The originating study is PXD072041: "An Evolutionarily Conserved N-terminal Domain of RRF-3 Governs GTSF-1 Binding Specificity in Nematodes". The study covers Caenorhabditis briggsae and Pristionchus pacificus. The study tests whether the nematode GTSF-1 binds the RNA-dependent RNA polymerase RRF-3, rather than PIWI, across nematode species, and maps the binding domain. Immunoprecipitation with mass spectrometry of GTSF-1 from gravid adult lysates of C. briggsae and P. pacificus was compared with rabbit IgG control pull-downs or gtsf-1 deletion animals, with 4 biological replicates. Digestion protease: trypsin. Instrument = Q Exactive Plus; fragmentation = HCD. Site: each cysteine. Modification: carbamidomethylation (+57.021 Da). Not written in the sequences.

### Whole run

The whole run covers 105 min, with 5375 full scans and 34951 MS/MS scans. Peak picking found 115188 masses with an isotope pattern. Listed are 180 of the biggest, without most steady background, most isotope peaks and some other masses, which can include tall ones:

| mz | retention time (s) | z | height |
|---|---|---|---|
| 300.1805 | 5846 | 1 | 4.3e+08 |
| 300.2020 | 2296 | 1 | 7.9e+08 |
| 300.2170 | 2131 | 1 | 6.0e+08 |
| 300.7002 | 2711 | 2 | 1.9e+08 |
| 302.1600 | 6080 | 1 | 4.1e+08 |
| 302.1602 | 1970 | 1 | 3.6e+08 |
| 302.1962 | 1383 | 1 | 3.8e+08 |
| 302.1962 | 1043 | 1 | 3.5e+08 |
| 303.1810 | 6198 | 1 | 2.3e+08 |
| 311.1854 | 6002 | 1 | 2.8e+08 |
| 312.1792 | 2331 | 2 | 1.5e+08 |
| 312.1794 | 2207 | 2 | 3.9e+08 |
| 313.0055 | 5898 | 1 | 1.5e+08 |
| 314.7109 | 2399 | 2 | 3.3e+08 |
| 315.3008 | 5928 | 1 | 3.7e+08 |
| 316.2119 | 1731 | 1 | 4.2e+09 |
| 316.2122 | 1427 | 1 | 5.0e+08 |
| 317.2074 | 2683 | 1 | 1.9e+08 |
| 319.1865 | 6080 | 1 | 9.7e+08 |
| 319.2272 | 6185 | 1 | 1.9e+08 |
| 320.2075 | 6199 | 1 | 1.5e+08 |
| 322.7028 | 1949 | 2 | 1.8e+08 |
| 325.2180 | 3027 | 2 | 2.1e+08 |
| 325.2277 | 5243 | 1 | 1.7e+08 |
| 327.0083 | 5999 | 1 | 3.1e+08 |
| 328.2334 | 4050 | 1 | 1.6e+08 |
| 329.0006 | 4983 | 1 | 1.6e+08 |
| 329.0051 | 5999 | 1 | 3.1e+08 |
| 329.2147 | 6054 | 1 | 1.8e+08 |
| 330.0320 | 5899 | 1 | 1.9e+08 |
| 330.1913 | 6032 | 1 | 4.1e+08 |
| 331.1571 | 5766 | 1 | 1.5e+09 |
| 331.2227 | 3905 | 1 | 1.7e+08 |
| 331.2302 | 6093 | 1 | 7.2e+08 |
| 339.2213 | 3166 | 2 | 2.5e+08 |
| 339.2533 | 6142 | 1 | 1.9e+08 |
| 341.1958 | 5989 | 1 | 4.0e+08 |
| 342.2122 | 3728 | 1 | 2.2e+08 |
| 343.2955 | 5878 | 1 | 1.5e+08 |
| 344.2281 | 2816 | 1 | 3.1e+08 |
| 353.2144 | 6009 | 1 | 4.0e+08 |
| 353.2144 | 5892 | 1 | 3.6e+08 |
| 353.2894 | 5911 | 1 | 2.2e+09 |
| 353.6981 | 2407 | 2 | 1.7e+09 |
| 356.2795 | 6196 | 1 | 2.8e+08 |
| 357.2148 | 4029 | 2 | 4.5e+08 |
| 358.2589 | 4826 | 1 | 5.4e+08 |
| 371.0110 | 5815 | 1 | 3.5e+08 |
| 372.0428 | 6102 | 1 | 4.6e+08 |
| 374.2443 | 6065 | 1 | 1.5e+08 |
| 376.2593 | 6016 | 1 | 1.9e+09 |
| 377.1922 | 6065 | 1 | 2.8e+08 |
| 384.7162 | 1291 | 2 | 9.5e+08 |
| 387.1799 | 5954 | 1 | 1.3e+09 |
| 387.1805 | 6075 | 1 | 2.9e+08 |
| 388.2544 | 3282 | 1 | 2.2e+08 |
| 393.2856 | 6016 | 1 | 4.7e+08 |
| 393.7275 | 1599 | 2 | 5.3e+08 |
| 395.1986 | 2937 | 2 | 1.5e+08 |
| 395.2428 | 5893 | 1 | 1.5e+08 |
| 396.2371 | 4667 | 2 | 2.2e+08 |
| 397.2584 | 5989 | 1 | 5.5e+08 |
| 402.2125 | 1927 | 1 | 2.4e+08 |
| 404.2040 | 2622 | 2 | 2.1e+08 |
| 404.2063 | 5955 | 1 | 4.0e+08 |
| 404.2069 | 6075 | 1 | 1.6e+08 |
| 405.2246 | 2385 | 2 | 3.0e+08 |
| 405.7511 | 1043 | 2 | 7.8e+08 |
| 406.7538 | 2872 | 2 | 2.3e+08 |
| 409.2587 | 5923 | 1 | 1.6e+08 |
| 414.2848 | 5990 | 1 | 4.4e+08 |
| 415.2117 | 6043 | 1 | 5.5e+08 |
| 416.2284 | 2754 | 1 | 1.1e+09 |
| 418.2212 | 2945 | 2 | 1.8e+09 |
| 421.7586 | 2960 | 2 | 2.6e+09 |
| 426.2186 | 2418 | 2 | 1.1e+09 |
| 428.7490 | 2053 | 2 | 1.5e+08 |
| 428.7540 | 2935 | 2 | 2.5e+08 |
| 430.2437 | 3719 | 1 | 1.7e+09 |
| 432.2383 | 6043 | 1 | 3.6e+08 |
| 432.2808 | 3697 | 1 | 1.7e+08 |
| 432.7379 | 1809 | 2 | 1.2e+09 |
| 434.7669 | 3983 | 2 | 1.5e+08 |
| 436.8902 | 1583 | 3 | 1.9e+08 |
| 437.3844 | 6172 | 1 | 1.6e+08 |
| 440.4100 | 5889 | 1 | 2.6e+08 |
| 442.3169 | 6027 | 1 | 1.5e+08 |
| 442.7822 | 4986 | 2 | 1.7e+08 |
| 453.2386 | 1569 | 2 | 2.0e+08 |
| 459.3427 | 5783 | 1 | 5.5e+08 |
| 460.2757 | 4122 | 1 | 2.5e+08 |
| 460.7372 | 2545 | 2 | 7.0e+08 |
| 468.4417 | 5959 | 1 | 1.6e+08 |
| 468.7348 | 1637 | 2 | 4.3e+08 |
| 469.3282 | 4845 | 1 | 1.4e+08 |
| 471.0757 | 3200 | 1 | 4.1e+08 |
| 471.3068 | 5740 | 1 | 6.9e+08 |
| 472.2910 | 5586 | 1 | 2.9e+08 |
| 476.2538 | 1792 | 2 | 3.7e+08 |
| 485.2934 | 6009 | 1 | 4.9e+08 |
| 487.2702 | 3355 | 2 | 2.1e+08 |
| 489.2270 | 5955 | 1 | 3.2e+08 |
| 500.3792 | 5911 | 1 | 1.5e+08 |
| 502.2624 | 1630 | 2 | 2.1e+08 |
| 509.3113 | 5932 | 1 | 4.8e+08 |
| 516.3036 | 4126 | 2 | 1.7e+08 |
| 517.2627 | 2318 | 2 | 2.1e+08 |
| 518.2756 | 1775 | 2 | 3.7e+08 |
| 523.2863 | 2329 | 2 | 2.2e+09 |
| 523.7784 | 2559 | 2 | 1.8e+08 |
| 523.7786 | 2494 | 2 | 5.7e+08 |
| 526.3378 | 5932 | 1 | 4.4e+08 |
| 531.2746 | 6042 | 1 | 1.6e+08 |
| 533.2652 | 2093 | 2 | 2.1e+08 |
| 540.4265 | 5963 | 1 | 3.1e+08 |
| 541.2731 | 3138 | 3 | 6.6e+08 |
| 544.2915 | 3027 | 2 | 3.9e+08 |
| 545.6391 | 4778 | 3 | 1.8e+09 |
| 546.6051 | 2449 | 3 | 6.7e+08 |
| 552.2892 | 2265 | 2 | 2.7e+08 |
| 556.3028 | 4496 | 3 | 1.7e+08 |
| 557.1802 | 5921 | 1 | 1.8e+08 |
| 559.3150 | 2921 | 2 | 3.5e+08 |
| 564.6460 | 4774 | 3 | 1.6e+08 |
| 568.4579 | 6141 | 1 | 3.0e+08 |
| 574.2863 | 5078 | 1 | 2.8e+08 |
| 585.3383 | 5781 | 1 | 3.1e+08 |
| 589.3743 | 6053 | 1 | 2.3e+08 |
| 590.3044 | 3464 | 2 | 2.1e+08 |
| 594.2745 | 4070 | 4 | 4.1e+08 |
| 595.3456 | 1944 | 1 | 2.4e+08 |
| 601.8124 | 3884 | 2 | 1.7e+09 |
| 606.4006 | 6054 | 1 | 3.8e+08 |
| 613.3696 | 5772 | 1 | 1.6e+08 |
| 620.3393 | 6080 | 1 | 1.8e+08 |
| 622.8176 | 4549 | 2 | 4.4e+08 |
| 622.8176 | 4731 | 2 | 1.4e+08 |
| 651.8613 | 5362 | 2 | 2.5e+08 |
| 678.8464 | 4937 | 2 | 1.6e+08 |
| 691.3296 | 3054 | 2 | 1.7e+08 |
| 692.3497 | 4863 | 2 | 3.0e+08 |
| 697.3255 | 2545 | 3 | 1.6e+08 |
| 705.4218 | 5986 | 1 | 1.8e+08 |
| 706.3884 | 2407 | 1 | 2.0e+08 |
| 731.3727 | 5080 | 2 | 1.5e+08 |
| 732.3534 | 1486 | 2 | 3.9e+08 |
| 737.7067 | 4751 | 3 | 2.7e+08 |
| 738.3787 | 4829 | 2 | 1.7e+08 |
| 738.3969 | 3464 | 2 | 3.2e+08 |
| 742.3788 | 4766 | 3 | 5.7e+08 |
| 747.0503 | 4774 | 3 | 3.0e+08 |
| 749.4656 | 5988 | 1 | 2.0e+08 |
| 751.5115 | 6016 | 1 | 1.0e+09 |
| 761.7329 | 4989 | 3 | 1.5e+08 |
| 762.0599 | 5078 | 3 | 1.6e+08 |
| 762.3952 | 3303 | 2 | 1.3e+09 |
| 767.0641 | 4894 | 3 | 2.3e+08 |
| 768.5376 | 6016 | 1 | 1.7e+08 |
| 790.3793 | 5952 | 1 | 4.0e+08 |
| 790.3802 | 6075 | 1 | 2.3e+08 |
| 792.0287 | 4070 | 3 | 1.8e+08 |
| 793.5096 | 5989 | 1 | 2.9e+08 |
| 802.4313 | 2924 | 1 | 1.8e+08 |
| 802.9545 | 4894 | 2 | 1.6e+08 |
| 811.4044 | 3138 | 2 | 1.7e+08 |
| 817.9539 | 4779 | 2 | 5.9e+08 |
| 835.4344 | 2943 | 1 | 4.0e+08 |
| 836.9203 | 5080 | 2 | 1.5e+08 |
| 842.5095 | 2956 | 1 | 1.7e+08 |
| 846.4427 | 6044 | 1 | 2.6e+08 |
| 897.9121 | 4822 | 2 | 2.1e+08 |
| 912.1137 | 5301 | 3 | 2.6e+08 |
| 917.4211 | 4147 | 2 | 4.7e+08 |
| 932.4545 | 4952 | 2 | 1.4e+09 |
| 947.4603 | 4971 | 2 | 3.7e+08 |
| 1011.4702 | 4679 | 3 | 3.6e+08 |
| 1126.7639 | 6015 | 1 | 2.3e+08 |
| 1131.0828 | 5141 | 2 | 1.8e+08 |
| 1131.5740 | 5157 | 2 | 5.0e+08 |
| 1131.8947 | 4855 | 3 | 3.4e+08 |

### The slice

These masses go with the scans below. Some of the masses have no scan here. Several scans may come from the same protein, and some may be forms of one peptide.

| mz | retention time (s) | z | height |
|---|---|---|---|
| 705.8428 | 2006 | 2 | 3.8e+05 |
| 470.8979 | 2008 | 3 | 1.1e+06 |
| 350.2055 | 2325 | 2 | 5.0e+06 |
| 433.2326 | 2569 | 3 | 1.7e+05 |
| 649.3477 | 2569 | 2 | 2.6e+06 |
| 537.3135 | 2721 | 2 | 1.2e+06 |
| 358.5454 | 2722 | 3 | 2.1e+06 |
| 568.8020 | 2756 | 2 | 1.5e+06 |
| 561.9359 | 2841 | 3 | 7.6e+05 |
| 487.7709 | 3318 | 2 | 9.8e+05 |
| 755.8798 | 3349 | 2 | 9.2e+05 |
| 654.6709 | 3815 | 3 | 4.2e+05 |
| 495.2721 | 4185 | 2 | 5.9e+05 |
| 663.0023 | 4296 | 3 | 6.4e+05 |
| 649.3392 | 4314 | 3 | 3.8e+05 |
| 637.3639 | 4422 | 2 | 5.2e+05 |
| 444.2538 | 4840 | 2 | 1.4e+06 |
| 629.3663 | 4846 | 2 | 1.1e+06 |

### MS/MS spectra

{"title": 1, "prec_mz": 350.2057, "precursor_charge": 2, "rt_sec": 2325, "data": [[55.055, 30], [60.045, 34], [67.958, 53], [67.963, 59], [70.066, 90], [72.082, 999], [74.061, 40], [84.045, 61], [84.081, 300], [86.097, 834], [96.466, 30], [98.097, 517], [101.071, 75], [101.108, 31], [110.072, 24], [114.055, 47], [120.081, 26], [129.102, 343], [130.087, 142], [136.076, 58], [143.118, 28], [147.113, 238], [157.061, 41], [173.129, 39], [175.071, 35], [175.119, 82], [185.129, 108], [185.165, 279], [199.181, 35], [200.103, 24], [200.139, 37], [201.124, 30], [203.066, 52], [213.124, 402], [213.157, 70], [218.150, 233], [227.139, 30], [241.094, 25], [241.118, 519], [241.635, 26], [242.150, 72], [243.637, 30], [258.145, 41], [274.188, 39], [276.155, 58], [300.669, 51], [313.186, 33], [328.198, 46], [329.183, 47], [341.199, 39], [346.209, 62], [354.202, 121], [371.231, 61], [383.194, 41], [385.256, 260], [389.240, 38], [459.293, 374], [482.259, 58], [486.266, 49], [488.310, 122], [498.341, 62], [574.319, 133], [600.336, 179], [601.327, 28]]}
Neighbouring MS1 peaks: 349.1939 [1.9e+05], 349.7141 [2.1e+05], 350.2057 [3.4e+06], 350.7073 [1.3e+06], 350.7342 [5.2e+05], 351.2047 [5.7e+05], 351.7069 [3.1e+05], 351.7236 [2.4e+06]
Ions assigned: nothing assigned
First choice: not identified

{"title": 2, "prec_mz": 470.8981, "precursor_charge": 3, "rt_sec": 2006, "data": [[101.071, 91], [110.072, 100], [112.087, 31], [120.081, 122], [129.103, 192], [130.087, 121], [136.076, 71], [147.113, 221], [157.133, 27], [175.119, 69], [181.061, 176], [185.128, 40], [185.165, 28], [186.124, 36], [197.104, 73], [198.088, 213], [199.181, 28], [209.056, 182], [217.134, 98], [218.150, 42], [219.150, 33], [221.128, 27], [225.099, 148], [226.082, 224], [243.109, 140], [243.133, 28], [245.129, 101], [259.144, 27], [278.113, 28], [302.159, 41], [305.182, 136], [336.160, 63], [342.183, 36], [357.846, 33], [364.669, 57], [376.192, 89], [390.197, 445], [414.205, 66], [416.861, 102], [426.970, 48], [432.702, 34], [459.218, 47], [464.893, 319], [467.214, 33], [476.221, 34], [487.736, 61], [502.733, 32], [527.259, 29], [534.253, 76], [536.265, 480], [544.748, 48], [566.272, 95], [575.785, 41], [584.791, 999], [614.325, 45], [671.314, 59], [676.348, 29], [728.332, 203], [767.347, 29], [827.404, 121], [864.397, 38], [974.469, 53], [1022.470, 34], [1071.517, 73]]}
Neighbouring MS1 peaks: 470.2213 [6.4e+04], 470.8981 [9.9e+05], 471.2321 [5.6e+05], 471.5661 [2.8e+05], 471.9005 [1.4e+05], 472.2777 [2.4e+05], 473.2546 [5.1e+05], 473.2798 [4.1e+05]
Ions assigned: 147.113 [y1 +K], 218.150 [y2 +A], 305.182 [y3 +S], 534.253 [y5 +ND], 671.314 [y6 +H], 336.160 [y6++], 728.332 [y7 +G], 364.669 [y7++], 827.404 [y8 +V], 414.205 [y8++], 974.469 [y9 +F], 487.736 [y9++], 1071.517 [y10 +P], 536.265 [y10++], 357.846 [y10+++], 584.791 [y11++ +P], 390.197 [y11+++], 243.109 [b2 +QN], 129.103 [y1-H2O], 130.087 [y1-NH3], 527.259 [y10-H2O++], 575.785 [y11-H2O++], 225.099 [b2-H2O], 226.082 [b2-NH3], 566.272 [b5-H2O], 544.748 [b10-H2O++], 101.071 [a1], 464.893 [precursor-H2O+++], 217.134 [internal PF-CO], 245.129 [internal PF], 342.183 [internal PPF], 110.072 [imm. H], 120.081 [imm. F]
First choice: QNPPFVGHNDSAK
Reliability: 99%
Could also be: none in contention

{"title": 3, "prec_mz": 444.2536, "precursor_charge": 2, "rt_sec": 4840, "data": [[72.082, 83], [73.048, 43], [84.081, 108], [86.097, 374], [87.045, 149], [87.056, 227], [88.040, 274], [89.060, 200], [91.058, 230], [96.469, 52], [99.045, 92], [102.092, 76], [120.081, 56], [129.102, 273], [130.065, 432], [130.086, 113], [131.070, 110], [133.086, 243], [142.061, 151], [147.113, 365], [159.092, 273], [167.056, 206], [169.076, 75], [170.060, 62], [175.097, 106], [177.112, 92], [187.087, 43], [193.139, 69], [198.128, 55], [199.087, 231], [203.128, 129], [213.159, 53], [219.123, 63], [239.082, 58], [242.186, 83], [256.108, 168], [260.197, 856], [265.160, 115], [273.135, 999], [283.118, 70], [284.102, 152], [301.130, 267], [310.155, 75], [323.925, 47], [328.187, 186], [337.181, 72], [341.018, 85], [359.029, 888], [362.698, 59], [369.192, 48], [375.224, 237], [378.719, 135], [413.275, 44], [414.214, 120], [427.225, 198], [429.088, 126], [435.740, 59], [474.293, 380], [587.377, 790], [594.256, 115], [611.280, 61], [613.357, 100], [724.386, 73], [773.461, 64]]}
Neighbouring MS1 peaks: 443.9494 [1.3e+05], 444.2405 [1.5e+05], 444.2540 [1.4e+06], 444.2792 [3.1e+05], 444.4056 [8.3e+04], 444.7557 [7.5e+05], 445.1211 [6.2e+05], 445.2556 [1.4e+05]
Ions assigned: 147.113 [y1 +K], 260.197 [y2 +L], 375.224 [y3 +D], 474.293 [y4 +V], 587.377 [y5 +L], 773.461 [y6 +W], 301.130 [b2 +NW], 414.214 [b3 +L], 129.102 [y1-H2O], 130.086 [y1-NH3], 242.186 [y2-H2O], 378.719 [y6-NH3++], 283.118 [b2-H2O], 284.102 [b2-NH3], 611.280 [b5-NH3], 87.056 [a1], 273.135 [a2], 435.740 [precursor-NH3++], 213.159 [internal LV], 328.187 [internal LVD], 72.082 [imm. V], 84.081 [imm. K-NH3], 86.097 [imm. L/I], 88.040 [imm. D], 159.092 [imm. W]
First choice: NWLVDLK
Reliability: 99%
Could also be: none in contention

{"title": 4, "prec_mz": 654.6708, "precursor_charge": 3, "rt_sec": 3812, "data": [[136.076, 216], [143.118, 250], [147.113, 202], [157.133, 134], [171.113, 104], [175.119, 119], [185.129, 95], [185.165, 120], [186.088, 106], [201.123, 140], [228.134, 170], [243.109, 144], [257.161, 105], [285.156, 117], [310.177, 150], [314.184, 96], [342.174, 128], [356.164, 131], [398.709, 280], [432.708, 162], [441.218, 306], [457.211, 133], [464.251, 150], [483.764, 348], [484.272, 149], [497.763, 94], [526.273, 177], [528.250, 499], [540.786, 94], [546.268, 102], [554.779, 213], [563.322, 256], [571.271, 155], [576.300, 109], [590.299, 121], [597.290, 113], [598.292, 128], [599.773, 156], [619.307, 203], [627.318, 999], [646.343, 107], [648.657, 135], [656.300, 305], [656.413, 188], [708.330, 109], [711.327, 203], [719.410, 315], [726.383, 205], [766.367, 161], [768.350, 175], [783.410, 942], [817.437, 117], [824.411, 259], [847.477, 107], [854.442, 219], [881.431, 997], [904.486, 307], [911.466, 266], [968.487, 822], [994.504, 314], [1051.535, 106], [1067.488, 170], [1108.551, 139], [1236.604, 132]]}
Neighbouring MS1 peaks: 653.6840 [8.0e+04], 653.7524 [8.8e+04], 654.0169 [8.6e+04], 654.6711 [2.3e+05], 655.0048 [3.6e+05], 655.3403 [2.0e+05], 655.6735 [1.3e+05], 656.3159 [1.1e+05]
Ions assigned: 147.113 [y1 +K], 310.177 [y2 +Y], 457.211 [y3 +M(ox)], 528.250 [y4 +A], 627.318 [y5 +V], 726.383 [y6 +V], 783.410 [y7 +G], 854.442 [y8 +A], 911.466 [y9 +G], 968.487 [y10 +G], 185.129 [b2 +LA], 597.290 [b5 +M(ox)QH], 711.327 [b6 +N], 356.164 [b6++], 824.411 [b7 +I], 881.431 [b8 +G], 441.218 [b8++], 994.504 [b9 +I], 497.763 [b9++], 1051.535 [b10 +G], 526.273 [b10++], 1108.551 [b11 +G], 554.779 [b11++], 590.299 [b12++ +A], 1236.604 [b13 +G], 464.251 [y4-CH4SO], 563.322 [y5-CH4SO], 719.410 [y7-CH4SO], 766.367 [y7-NH3], 904.486 [y10-CH4SO], 817.437 [b8-CH4SO], 432.708 [b8-NH3++], 546.268 [b11-NH3++], 157.133 [a2], 648.657 [precursor-H2O+++], 143.118 [internal IG-CO], 171.113 [internal IG], 186.088 [internal GGA], 228.134 [internal NI], 243.109 [internal GGAG], 285.156 [internal NIG], 136.076 [imm. Y]
First choice: LAM(ox)QHNIGIGGAGVVAM(ox)YK
Reliability: 99%
Could also be: none in contention

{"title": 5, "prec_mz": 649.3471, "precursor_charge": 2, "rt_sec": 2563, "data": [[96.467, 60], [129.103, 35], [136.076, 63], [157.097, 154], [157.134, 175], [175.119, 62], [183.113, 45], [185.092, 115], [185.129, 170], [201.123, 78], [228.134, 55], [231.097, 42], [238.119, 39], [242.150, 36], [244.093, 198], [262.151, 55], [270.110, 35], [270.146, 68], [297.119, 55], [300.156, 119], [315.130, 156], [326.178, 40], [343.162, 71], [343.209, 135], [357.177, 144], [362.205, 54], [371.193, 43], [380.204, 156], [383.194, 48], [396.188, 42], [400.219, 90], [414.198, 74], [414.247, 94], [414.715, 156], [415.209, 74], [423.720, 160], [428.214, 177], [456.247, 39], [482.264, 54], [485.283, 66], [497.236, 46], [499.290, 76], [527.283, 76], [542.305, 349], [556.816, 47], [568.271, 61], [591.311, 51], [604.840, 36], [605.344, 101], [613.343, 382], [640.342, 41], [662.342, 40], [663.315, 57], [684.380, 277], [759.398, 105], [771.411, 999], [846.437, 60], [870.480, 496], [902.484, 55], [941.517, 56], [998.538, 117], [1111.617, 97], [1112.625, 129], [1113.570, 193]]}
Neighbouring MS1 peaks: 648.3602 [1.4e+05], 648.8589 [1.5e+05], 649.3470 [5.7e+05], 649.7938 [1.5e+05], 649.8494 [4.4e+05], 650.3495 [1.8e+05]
Ions assigned: 175.119 [y1 +R], 343.209 [y3 +PA], 414.247 [y4 +A], 485.283 [y5 +A], 542.305 [y6 +G], 613.343 [y7 +A], 684.380 [y8 +A], 771.411 [y9 +S], 870.480 [y10 +V], 941.517 [y11 +A], 998.538 [y12 +G], 1113.570 [y13 +D], 185.129 [b2 +LA], 300.156 [b3 +D], 357.177 [b4 +G], 428.214 [b5 +A], 527.283 [b6 +V], 157.134 [a2], 400.219 [a5], 499.290 [a6], 640.342 [precursor-H2O++], 228.134 [internal GAV], 244.093 [internal ADG], 315.130 [internal ADGA], 343.162 [internal DGAV]
First choice: LADGAVSAAGAAPAR
Reliability: 99%
Could also be: none in contention

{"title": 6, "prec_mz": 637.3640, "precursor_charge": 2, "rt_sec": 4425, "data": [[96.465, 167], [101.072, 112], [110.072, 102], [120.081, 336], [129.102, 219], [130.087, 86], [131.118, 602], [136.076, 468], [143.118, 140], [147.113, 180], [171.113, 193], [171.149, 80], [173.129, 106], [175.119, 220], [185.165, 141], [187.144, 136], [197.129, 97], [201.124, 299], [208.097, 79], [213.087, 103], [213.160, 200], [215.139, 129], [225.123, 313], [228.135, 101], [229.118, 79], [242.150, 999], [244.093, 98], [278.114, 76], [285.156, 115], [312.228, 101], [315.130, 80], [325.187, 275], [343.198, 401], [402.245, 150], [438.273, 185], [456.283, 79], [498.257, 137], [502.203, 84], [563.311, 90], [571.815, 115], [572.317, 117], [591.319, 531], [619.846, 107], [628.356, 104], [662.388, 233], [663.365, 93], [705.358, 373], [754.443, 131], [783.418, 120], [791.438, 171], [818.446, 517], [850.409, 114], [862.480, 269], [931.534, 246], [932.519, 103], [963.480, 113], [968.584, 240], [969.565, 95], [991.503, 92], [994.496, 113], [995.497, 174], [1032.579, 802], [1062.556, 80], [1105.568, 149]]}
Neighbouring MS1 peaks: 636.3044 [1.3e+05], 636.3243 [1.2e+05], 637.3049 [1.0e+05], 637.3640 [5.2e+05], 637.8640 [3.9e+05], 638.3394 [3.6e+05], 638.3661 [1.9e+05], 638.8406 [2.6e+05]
Ions assigned: 147.113 [y1 +K], 591.319 [y5], 705.358 [y6 +N], 818.446 [y7 +L], 931.534 [y8 +I], 1032.579 [y9 +T], 242.150 [b2 +LQ], 343.198 [b3 +T], 456.283 [b4 +I], 129.102 [y1-H2O], 130.087 [y1-NH3], 754.443 [y7-CH4SO], 968.584 [y9-CH4SO], 571.815 [y10-H2O++], 225.123 [b2-NH3], 325.187 [b3-H2O], 438.273 [b4-H2O], 628.356 [precursor-H2O++], 187.144 [internal TI-CO], 197.129 [internal TI-H2O], 215.139 [internal TI], 228.135 [internal LN], 101.072 [imm. Q], 572.317 [y10-H2O++ isotope]
First choice: LQTILNPSM(ox)LK
Reliability: 99%
Could also be: none in contention

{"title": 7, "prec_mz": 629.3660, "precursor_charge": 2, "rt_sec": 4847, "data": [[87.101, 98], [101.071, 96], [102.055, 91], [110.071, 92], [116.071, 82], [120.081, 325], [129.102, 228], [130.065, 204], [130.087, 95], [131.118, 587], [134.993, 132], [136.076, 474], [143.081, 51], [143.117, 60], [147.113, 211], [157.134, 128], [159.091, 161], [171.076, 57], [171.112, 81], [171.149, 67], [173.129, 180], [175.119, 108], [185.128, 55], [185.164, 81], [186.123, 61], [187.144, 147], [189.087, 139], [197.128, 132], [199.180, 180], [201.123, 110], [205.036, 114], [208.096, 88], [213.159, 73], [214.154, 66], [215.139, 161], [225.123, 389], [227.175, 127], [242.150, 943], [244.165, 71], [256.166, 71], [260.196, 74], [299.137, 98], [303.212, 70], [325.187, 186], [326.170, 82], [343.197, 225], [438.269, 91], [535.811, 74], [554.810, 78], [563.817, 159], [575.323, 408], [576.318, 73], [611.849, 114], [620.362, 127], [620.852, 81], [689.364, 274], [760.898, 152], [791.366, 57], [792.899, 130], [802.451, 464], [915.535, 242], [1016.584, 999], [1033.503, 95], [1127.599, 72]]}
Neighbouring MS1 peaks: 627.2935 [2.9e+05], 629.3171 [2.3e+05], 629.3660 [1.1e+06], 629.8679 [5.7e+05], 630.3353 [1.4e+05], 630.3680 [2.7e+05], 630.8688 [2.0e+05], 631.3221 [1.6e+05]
Compared with scan 6, this peptide measures about 16.00 Da lighter. Shared peaks include scan 6's b2, b3 and y1. Moved by the same mass: scan 6's y5 to 575.323, y6 to 689.364, y7 to 802.451, y8 to 915.535, y9 to 1016.584.
Ions assigned: 147.113 [y1 +K], 260.196 [y2 +L], 575.323 [y5 +PSM], 689.364 [y6 +N], 802.451 [y7 +L], 915.535 [y8 +I], 1016.584 [y9 +T], 242.150 [b2 +LQ], 343.197 [b3 +T], 129.102 [y1-H2O], 130.087 [y1-NH3], 563.817 [y10-H2O++], 225.123 [b2-NH3], 325.187 [b3-H2O], 326.170 [b3-NH3], 438.269 [b4-H2O], 214.154 [a2], 620.362 [precursor-H2O++], 620.852 [precursor-NH3++], 187.144 [internal TI-CO], 197.128 [internal TI-H2O], 199.180 [internal IL-CO], 215.139 [internal TI], 227.175 [internal IL], 299.137 [internal NPS], 101.071 [imm. Q]
First choice: LQTILNPSMLK
Reliability: 99%
Could also be: none in contention

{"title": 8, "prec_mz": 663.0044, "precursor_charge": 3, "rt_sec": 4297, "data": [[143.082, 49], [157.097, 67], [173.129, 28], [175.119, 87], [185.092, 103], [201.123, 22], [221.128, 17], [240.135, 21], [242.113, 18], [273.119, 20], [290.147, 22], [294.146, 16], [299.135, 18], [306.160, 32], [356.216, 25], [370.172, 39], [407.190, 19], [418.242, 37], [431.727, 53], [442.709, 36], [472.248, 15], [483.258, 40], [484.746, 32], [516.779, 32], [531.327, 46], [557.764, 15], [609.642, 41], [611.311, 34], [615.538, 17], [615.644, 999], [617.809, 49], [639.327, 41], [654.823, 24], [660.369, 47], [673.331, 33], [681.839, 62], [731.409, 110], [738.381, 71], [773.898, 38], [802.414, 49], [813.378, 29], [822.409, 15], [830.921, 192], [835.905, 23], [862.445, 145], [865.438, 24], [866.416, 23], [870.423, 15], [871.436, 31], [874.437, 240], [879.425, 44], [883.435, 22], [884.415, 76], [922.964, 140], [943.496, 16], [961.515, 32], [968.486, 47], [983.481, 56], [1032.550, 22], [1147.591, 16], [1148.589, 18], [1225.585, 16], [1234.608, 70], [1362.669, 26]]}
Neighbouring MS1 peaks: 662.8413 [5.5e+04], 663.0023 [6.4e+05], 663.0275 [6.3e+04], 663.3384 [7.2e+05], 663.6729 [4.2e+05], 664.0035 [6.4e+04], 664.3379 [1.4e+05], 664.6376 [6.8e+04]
Ions assigned: 175.119 [y1 +R], 290.147 [y2 +D], 418.242 [y3 +K], 531.327 [y4 +I], 660.369 [y5 +E], 731.409 [y6 +A], 862.445 [y7 +M], 431.727 [y7++], 961.515 [y8 +V], 1032.550 [y9 +A], 516.779 [y9++], 1234.608 [y11 +SD], 617.809 [y11++], 1362.669 [y12 +Q], 681.839 [y12++], 738.381 [y13++ +L], 773.898 [y14++ +A], 802.414 [y15++ +G], 830.921 [y16++ +G], 874.437 [y17++ +S], 922.964 [y18++ +P], 615.644 [y18+++], 639.327 [y19+++ +A], 143.082 [b2 +AA], 240.135 [b3 +P], 273.119 [y2-NH3], 943.496 [y8-H2O], 673.331 [y12-NH3++], 865.438 [y17-H2O++], 822.409 [b10-H2O], 157.097 [internal PS-CO], 185.092 [internal PS], 242.113 [internal PSG], 299.135 [internal PSGG], 370.172 [internal PSGGA], 483.258 [internal PSGGAL]
First choice: AAPSGGALQSDAVMAEIKDR
Reliability: 99%
Could also be: none in contention

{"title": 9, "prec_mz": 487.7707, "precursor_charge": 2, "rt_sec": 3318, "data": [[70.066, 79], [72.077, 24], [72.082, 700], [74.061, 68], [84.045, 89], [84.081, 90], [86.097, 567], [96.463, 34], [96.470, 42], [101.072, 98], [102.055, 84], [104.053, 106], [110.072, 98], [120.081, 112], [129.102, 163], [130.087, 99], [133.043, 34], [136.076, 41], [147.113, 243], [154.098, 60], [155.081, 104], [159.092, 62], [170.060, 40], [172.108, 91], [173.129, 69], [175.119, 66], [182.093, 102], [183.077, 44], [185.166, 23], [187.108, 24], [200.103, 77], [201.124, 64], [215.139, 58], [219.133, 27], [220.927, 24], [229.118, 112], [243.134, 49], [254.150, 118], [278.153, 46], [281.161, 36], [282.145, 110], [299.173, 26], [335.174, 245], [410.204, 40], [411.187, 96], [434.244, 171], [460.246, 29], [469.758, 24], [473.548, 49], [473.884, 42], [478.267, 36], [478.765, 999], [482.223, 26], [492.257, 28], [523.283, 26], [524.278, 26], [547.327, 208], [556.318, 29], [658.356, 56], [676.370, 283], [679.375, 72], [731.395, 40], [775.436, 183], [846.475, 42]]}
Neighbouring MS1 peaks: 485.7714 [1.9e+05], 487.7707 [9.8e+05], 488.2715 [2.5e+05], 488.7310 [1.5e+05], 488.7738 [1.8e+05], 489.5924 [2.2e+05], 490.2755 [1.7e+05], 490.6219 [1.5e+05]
Ions assigned: 147.113 [y1 +K], 278.153 [y2 +M], 335.174 [y3 +G], 434.244 [y4 +V], 547.327 [y5 +I], 676.370 [y6 +E], 775.436 [y7 +V], 846.475 [y8 +A], 200.103 [b2 +QA], 299.173 [b3 +V], 129.102 [y1-H2O], 130.087 [y1-NH3], 658.356 [y6-H2O], 182.093 [b2-H2O], 183.077 [b2-NH3], 281.161 [b3-H2O], 282.145 [b3-NH3], 410.204 [b4-H2O], 411.187 [b4-NH3], 523.283 [b5-H2O], 679.375 [b7-H2O], 101.072 [a1], 172.108 [a2], 478.765 [precursor-H2O++], 201.124 [internal VE-CO], 215.139 [internal EI-CO], 229.118 [internal VE], 243.134 [internal EI], 72.082 [imm. V], 84.045 [imm. E-H2O], 84.081 [imm. K-NH3], 86.097 [imm. L/I], 102.055 [imm. E], 104.053 [imm. M]
First choice: QAVEIVGMK
Reliability: 99%
Could also be: none in contention

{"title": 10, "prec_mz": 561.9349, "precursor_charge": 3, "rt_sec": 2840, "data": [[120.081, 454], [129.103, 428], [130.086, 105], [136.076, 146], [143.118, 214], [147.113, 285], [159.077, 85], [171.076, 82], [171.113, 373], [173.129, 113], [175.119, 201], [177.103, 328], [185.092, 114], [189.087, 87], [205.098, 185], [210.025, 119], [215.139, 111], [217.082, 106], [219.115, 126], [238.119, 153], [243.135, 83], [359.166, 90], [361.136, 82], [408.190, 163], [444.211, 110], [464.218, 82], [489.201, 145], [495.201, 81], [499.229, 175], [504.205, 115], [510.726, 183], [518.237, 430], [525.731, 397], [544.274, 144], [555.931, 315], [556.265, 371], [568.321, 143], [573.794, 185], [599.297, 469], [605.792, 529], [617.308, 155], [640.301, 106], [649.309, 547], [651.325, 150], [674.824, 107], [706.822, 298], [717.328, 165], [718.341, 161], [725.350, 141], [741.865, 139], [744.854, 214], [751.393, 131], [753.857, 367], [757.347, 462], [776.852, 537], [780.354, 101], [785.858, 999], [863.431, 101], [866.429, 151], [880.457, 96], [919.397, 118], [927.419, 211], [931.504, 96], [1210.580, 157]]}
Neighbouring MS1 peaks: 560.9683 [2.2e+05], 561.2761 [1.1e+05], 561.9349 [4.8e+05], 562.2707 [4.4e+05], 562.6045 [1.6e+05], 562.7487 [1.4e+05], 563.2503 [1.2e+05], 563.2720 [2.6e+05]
Ions assigned: 147.113 [y1 +K], 408.190 [y3 +NM(ox)], 780.354 [y6 +KED], 927.419 [y7 +F], 464.218 [y7++], 1210.580 [y10 +PSV], 605.792 [y10++], 649.309 [y11++ +S], 706.822 [y12++ +D], 757.347 [y13++ +T], 785.858 [y14++ +G], 171.113 [b2 +LG], 129.103 [y1-H2O], 130.086 [y1-NH3], 863.431 [y7-CH4SO], 573.794 [y10-CH4SO++], 617.308 [y11-CH4SO++], 674.824 [y12-CH4SO++], 725.350 [y13-CH4SO++], 753.857 [y14-CH4SO++], 776.852 [y14-H2O++], 640.301 [b7-H2O], 143.118 [a2], 555.931 [precursor-H2O+++], 556.265 [precursor-NH3+++], 159.077 [internal GT], 185.092 [internal SP], 189.087 [internal TD-CO], 217.082 [internal TD], 361.136 [internal GTDS], 120.081 [imm. F]
First choice: LGTDSPSVFKEDNM(ox)K
Reliability: 99%
Could also be: none in contention

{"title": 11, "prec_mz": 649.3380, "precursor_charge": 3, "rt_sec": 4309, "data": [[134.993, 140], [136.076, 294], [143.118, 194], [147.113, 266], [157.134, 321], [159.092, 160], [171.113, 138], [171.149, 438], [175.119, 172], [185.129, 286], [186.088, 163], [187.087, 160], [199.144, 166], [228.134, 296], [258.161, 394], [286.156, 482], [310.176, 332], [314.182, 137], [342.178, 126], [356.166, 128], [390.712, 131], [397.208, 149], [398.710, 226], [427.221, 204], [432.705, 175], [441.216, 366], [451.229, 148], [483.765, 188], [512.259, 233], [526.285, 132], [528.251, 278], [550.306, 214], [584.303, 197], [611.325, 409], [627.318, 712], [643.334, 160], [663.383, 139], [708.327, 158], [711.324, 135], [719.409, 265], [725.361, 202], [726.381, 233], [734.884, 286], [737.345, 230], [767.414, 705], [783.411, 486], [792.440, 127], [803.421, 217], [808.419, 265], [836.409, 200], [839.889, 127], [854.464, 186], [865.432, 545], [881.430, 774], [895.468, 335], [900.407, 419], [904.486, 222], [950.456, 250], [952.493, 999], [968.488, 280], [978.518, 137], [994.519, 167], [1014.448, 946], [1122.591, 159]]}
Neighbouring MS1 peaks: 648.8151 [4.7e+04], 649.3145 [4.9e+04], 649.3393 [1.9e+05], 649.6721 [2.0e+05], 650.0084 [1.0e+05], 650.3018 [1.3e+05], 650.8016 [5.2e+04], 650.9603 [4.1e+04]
Relative to scan 4, this peptide measures about 16.00 Da lighter. Shared peaks include that scan's b2, b6, b6++, b8, b9, y1 and y2. Moved by the same mass: scan 4's y3 to 441.216, y4 to 512.259, y5 to 611.325, y7 to 767.414, y9 to 895.468.
Ions assigned: 147.113 [y1 +K], 310.176 [y2 +Y], 441.216 [y3 +M], 512.259 [y4 +A], 611.325 [y5 +V], 767.414 [y7 +GV], 895.468 [y9 +GA], 952.493 [y10 +G], 1122.591 [y12 +GI], 185.129 [b2 +LA], 711.324 [b6], 356.166 [b6++], 881.430 [b8 +IG], 994.519 [b9 +I], 432.705 [b8-NH3++], 157.134 [a2], 643.334 [precursor-H2O+++], 186.088 [internal GGA], 228.134 [internal GIG], 136.076 [imm. Y]
First choice: LAM(ox)QHNIGIGGAGVVAMYK
Reliability: 99%
Could also be: none in contention

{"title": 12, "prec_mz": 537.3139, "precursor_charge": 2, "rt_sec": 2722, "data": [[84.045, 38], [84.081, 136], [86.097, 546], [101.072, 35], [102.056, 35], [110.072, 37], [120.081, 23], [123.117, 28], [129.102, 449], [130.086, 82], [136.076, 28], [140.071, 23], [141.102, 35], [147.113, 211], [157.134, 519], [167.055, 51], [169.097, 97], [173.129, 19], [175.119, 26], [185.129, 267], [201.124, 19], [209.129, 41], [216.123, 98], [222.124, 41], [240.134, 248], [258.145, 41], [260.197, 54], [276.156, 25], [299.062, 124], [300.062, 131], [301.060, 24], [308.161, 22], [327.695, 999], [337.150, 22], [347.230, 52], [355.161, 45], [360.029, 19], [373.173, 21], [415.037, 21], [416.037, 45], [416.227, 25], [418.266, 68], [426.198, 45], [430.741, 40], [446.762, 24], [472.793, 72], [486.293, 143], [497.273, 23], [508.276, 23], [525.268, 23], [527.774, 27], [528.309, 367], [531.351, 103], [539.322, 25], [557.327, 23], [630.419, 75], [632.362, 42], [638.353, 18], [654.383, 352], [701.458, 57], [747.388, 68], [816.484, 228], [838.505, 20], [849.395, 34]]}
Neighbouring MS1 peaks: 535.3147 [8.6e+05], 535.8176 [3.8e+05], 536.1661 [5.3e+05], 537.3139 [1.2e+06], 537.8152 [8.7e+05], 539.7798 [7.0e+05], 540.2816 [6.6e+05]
Ions assigned: 147.113 [y1 +K], 260.197 [y2 +L], 347.230 [y3 +S], 418.266 [y4 +A], 531.351 [y5 +L], 630.419 [y6 +V], 701.458 [y7 +A], 816.484 [y8 +D], 472.793 [y9++ +K], 258.145 [b2 +EK], 373.173 [b3 +D], 129.102 [y1-H2O], 130.086 [y1-NH3], 240.134 [b2-H2O], 355.161 [b3-H2O], 426.198 [b4-H2O], 525.268 [b5-H2O], 638.353 [b6-H2O], 102.056 [a1], 528.309 [precursor-H2O++], 84.045 [imm. E-H2O], 84.081 [imm. K-NH3], 86.097 [imm. L/I]
First choice: EKDAVLASLK
Reliability: 99%
Could also be: none in contention

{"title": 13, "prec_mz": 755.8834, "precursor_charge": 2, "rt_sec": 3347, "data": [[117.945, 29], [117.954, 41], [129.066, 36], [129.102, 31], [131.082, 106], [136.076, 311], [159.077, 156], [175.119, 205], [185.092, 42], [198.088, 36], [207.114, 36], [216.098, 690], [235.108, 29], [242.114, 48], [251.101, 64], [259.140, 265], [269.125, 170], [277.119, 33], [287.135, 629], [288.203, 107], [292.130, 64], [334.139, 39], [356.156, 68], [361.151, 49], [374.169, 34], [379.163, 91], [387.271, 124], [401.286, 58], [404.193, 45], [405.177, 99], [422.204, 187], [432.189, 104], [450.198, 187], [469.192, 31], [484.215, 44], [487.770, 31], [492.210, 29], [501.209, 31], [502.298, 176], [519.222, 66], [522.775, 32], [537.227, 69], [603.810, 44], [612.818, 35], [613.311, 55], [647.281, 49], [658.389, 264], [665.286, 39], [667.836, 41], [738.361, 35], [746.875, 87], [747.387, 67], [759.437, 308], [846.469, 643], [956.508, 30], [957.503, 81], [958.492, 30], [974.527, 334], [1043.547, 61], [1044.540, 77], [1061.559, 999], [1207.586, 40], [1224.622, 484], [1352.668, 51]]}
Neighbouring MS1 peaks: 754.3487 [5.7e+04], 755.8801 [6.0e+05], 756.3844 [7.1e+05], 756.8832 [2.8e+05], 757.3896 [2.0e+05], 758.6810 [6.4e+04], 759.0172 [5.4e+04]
Ions assigned: 175.119 [y1 +R], 288.203 [y2 +I], 387.271 [y3 +V], 502.298 [y4 +D], 658.389 [y6 +GV], 759.437 [y7 +T], 846.469 [y8 +S], 974.527 [y9 +Q], 487.770 [y9++], 1061.559 [y10 +S], 1224.622 [y11 +Y], 612.818 [y11++], 159.077 [b2 +SA], 216.098 [b3 +G], 287.135 [b4 +A], 450.198 [b5 +Y], 537.227 [b6 +S], 665.286 [b7 +Q], 956.508 [y9-H2O], 957.503 [y9-NH3], 1043.547 [y10-H2O], 1044.540 [y10-NH3], 522.775 [y10-NH3++], 1207.586 [y11-NH3], 603.810 [y11-H2O++], 667.836 [y13-H2O++], 198.088 [b3-H2O], 269.125 [b4-H2O], 432.189 [b5-H2O], 519.222 [b6-H2O], 647.281 [b7-H2O], 131.082 [a2], 259.140 [a4], 422.204 [a5], 746.875 [precursor-H2O++], 129.066 [internal AG], 207.114 [internal AY-CO], 235.108 [internal AY], 251.101 [internal YS], 292.130 [internal GAY], 361.151 [internal YSQ-H2O], 374.169 [internal QSTG], 379.163 [internal YSQ], 136.076 [imm. Y]
First choice: SAGAYSQSTGVDVIR
Reliability: 99%
Could also be: none in contention

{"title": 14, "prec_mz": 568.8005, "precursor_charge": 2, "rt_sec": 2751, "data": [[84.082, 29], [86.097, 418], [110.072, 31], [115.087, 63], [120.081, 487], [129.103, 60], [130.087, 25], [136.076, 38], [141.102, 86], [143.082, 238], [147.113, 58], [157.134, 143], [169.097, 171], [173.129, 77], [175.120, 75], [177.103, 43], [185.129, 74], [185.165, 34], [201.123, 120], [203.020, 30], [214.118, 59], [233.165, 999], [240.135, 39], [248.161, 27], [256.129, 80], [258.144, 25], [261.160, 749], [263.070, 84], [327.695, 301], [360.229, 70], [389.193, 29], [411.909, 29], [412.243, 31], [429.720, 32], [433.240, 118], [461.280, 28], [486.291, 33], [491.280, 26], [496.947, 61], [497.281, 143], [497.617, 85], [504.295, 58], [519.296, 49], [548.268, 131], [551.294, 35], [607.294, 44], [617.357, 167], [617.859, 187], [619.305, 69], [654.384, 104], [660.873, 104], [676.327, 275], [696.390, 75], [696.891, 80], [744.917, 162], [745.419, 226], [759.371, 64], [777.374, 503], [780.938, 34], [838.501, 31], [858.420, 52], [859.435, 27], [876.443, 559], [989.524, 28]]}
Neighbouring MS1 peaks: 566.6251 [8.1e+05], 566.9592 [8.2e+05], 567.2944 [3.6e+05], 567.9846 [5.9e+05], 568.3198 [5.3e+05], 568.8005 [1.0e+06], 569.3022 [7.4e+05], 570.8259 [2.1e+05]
Ions assigned: 147.113 [y1 +K], 248.161 [y2 +T], 433.240 [y4 +GQ], 548.268 [y5 +N(deam)], 619.305 [y6 +A], 676.327 [y7 +G], 777.374 [y8 +T], 389.193 [y8++], 876.443 [y9 +V], 989.524 [y10 +I], 261.160 [b2 +FI], 360.229 [b3 +V], 461.280 [b4 +T], 129.103 [y1-H2O], 130.087 [y1-NH3], 759.371 [y8-H2O], 429.720 [y9-H2O++], 233.165 [a2], 173.129 [internal VT-CO], 201.123 [internal VT], 240.135 [internal VTG-H2O], 258.144 [internal VTG], 84.082 [imm. K-NH3], 86.097 [imm. L/I], 120.081 [imm. F]
First choice: FIVTGAN(deam)GQTK
Reliability: 99%
Could also be: none in contention

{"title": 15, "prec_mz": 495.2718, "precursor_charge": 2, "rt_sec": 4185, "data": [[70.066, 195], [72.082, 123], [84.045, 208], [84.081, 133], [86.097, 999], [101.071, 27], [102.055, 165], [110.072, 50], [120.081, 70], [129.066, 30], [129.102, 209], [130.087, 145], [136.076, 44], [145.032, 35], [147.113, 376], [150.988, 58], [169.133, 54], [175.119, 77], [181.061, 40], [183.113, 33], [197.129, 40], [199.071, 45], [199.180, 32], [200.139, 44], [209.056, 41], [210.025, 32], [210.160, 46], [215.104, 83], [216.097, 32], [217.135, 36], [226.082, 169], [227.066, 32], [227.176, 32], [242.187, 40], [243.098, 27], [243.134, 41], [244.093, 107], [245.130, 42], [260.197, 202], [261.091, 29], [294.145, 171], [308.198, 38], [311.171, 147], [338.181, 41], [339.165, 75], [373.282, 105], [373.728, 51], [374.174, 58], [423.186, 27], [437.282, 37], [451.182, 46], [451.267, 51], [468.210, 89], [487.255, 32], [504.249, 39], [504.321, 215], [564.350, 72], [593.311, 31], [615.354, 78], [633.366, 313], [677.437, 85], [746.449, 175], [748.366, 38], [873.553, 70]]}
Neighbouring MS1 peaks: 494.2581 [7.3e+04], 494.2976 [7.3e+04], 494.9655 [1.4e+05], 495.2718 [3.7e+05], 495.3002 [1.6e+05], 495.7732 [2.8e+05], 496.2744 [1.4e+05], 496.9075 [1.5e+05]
Ions assigned: 147.113 [y1 +K], 260.197 [y2 +I], 373.282 [y3 +I], 504.321 [y4 +M], 633.366 [y5 +E], 746.449 [y6 +I], 373.728 [y6++], 244.093 [b2 +EN], 129.102 [y1-H2O], 130.087 [y1-NH3], 242.187 [y2-H2O], 615.354 [y5-H2O], 226.082 [b2-H2O], 227.066 [b2-NH3], 339.165 [b3-H2O], 468.210 [b4-H2O], 102.055 [a1], 216.097 [a2], 199.180 [internal II-CO], 217.135 [internal MI-CO], 227.176 [internal II], 243.134 [internal IE], 245.130 [internal MI], 261.091 [internal EM], 374.174 [internal IEM], 487.255 [internal IEMI], 84.045 [imm. E-H2O], 84.081 [imm. K-NH3], 86.097 [imm. L/I]
First choice: ENIEMIIK
Reliability: 99%
Could also be: none in contention

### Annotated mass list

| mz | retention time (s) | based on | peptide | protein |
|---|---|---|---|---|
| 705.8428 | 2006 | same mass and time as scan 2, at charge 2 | QNPPFVGHNDSAK | Sterol carrier protein 2 (A0A2A6CTM0) |
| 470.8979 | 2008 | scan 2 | QNPPFVGHNDSAK | Sterol carrier protein 2 (A0A2A6CTM0) |
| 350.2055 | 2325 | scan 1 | unknown | - |
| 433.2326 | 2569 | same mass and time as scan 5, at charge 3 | LADGAVSAAGAAPAR | Sterol carrier protein 2 (A0A2A6CTM0) |
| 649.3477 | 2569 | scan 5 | LADGAVSAAGAAPAR | Sterol carrier protein 2 (A0A2A6CTM0) |
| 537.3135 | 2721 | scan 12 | EKDAVLASLK | alanine transaminase (A0A8R1YED0) |
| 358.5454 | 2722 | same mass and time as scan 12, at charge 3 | EKDAVLASLK | alanine transaminase (A0A8R1YED0) |
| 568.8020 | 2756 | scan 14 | FIVTGAN(deam)GQTK | Sterol carrier protein 2 (A0A2A6CTM0) |
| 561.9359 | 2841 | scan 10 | LGTDSPSVFKEDNM(ox)K | Sterol carrier protein 2 (A0A2A6CTM0) |
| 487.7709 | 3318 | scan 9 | QAVEIVGMK | Sterol carrier protein 2 (A0A2A6CTM0) |
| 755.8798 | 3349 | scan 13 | SAGAYSQSTGVDVIR | alanine transaminase (A0A8R1YED0) |
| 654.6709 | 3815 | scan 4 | LAM(ox)QHNIGIGGAGVVAM(ox)YK | Sterol carrier protein 2 (A0A2A6CTM0) |
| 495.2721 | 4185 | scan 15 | ENIEMIIK | alanine transaminase (A0A8R1YED0) |
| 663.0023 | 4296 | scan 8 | AAPSGGALQSDAVMAEIKDR | Sterol carrier protein 2 (A0A2A6CTM0) |
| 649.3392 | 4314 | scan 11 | LAM(ox)QHNIGIGGAGVVAMYK | Sterol carrier protein 2 (A0A2A6CTM0) |
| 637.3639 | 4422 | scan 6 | LQTILNPSM(ox)LK | Sterol carrier protein 2 (A0A2A6CTM0) |
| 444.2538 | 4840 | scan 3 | NWLVDLK | Sterol carrier protein 2 (A0A2A6CTM0) |
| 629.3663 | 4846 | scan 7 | LQTILNPSMLK | Sterol carrier protein 2 (A0A2A6CTM0) |

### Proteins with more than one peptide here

- Scans 2, 3, 4, 5, 6, 7, 8, 9, 10, 11 and 14: 9 peptides of Sterol carrier protein 2 (WBGene00105734, A0A2A6CTM0, Pristionchus pacificus). These scans cover residues 84-107, 203-256, 274-304 and 351-361 of its 364 residues.
- Scans 12, 13 and 15: 3 peptides of alanine transaminase (WBGene00096130, A0A8R1YED0, Pristionchus pacificus). These scans cover residues 128-142, 262-269 and 386-395 of its 504 residues.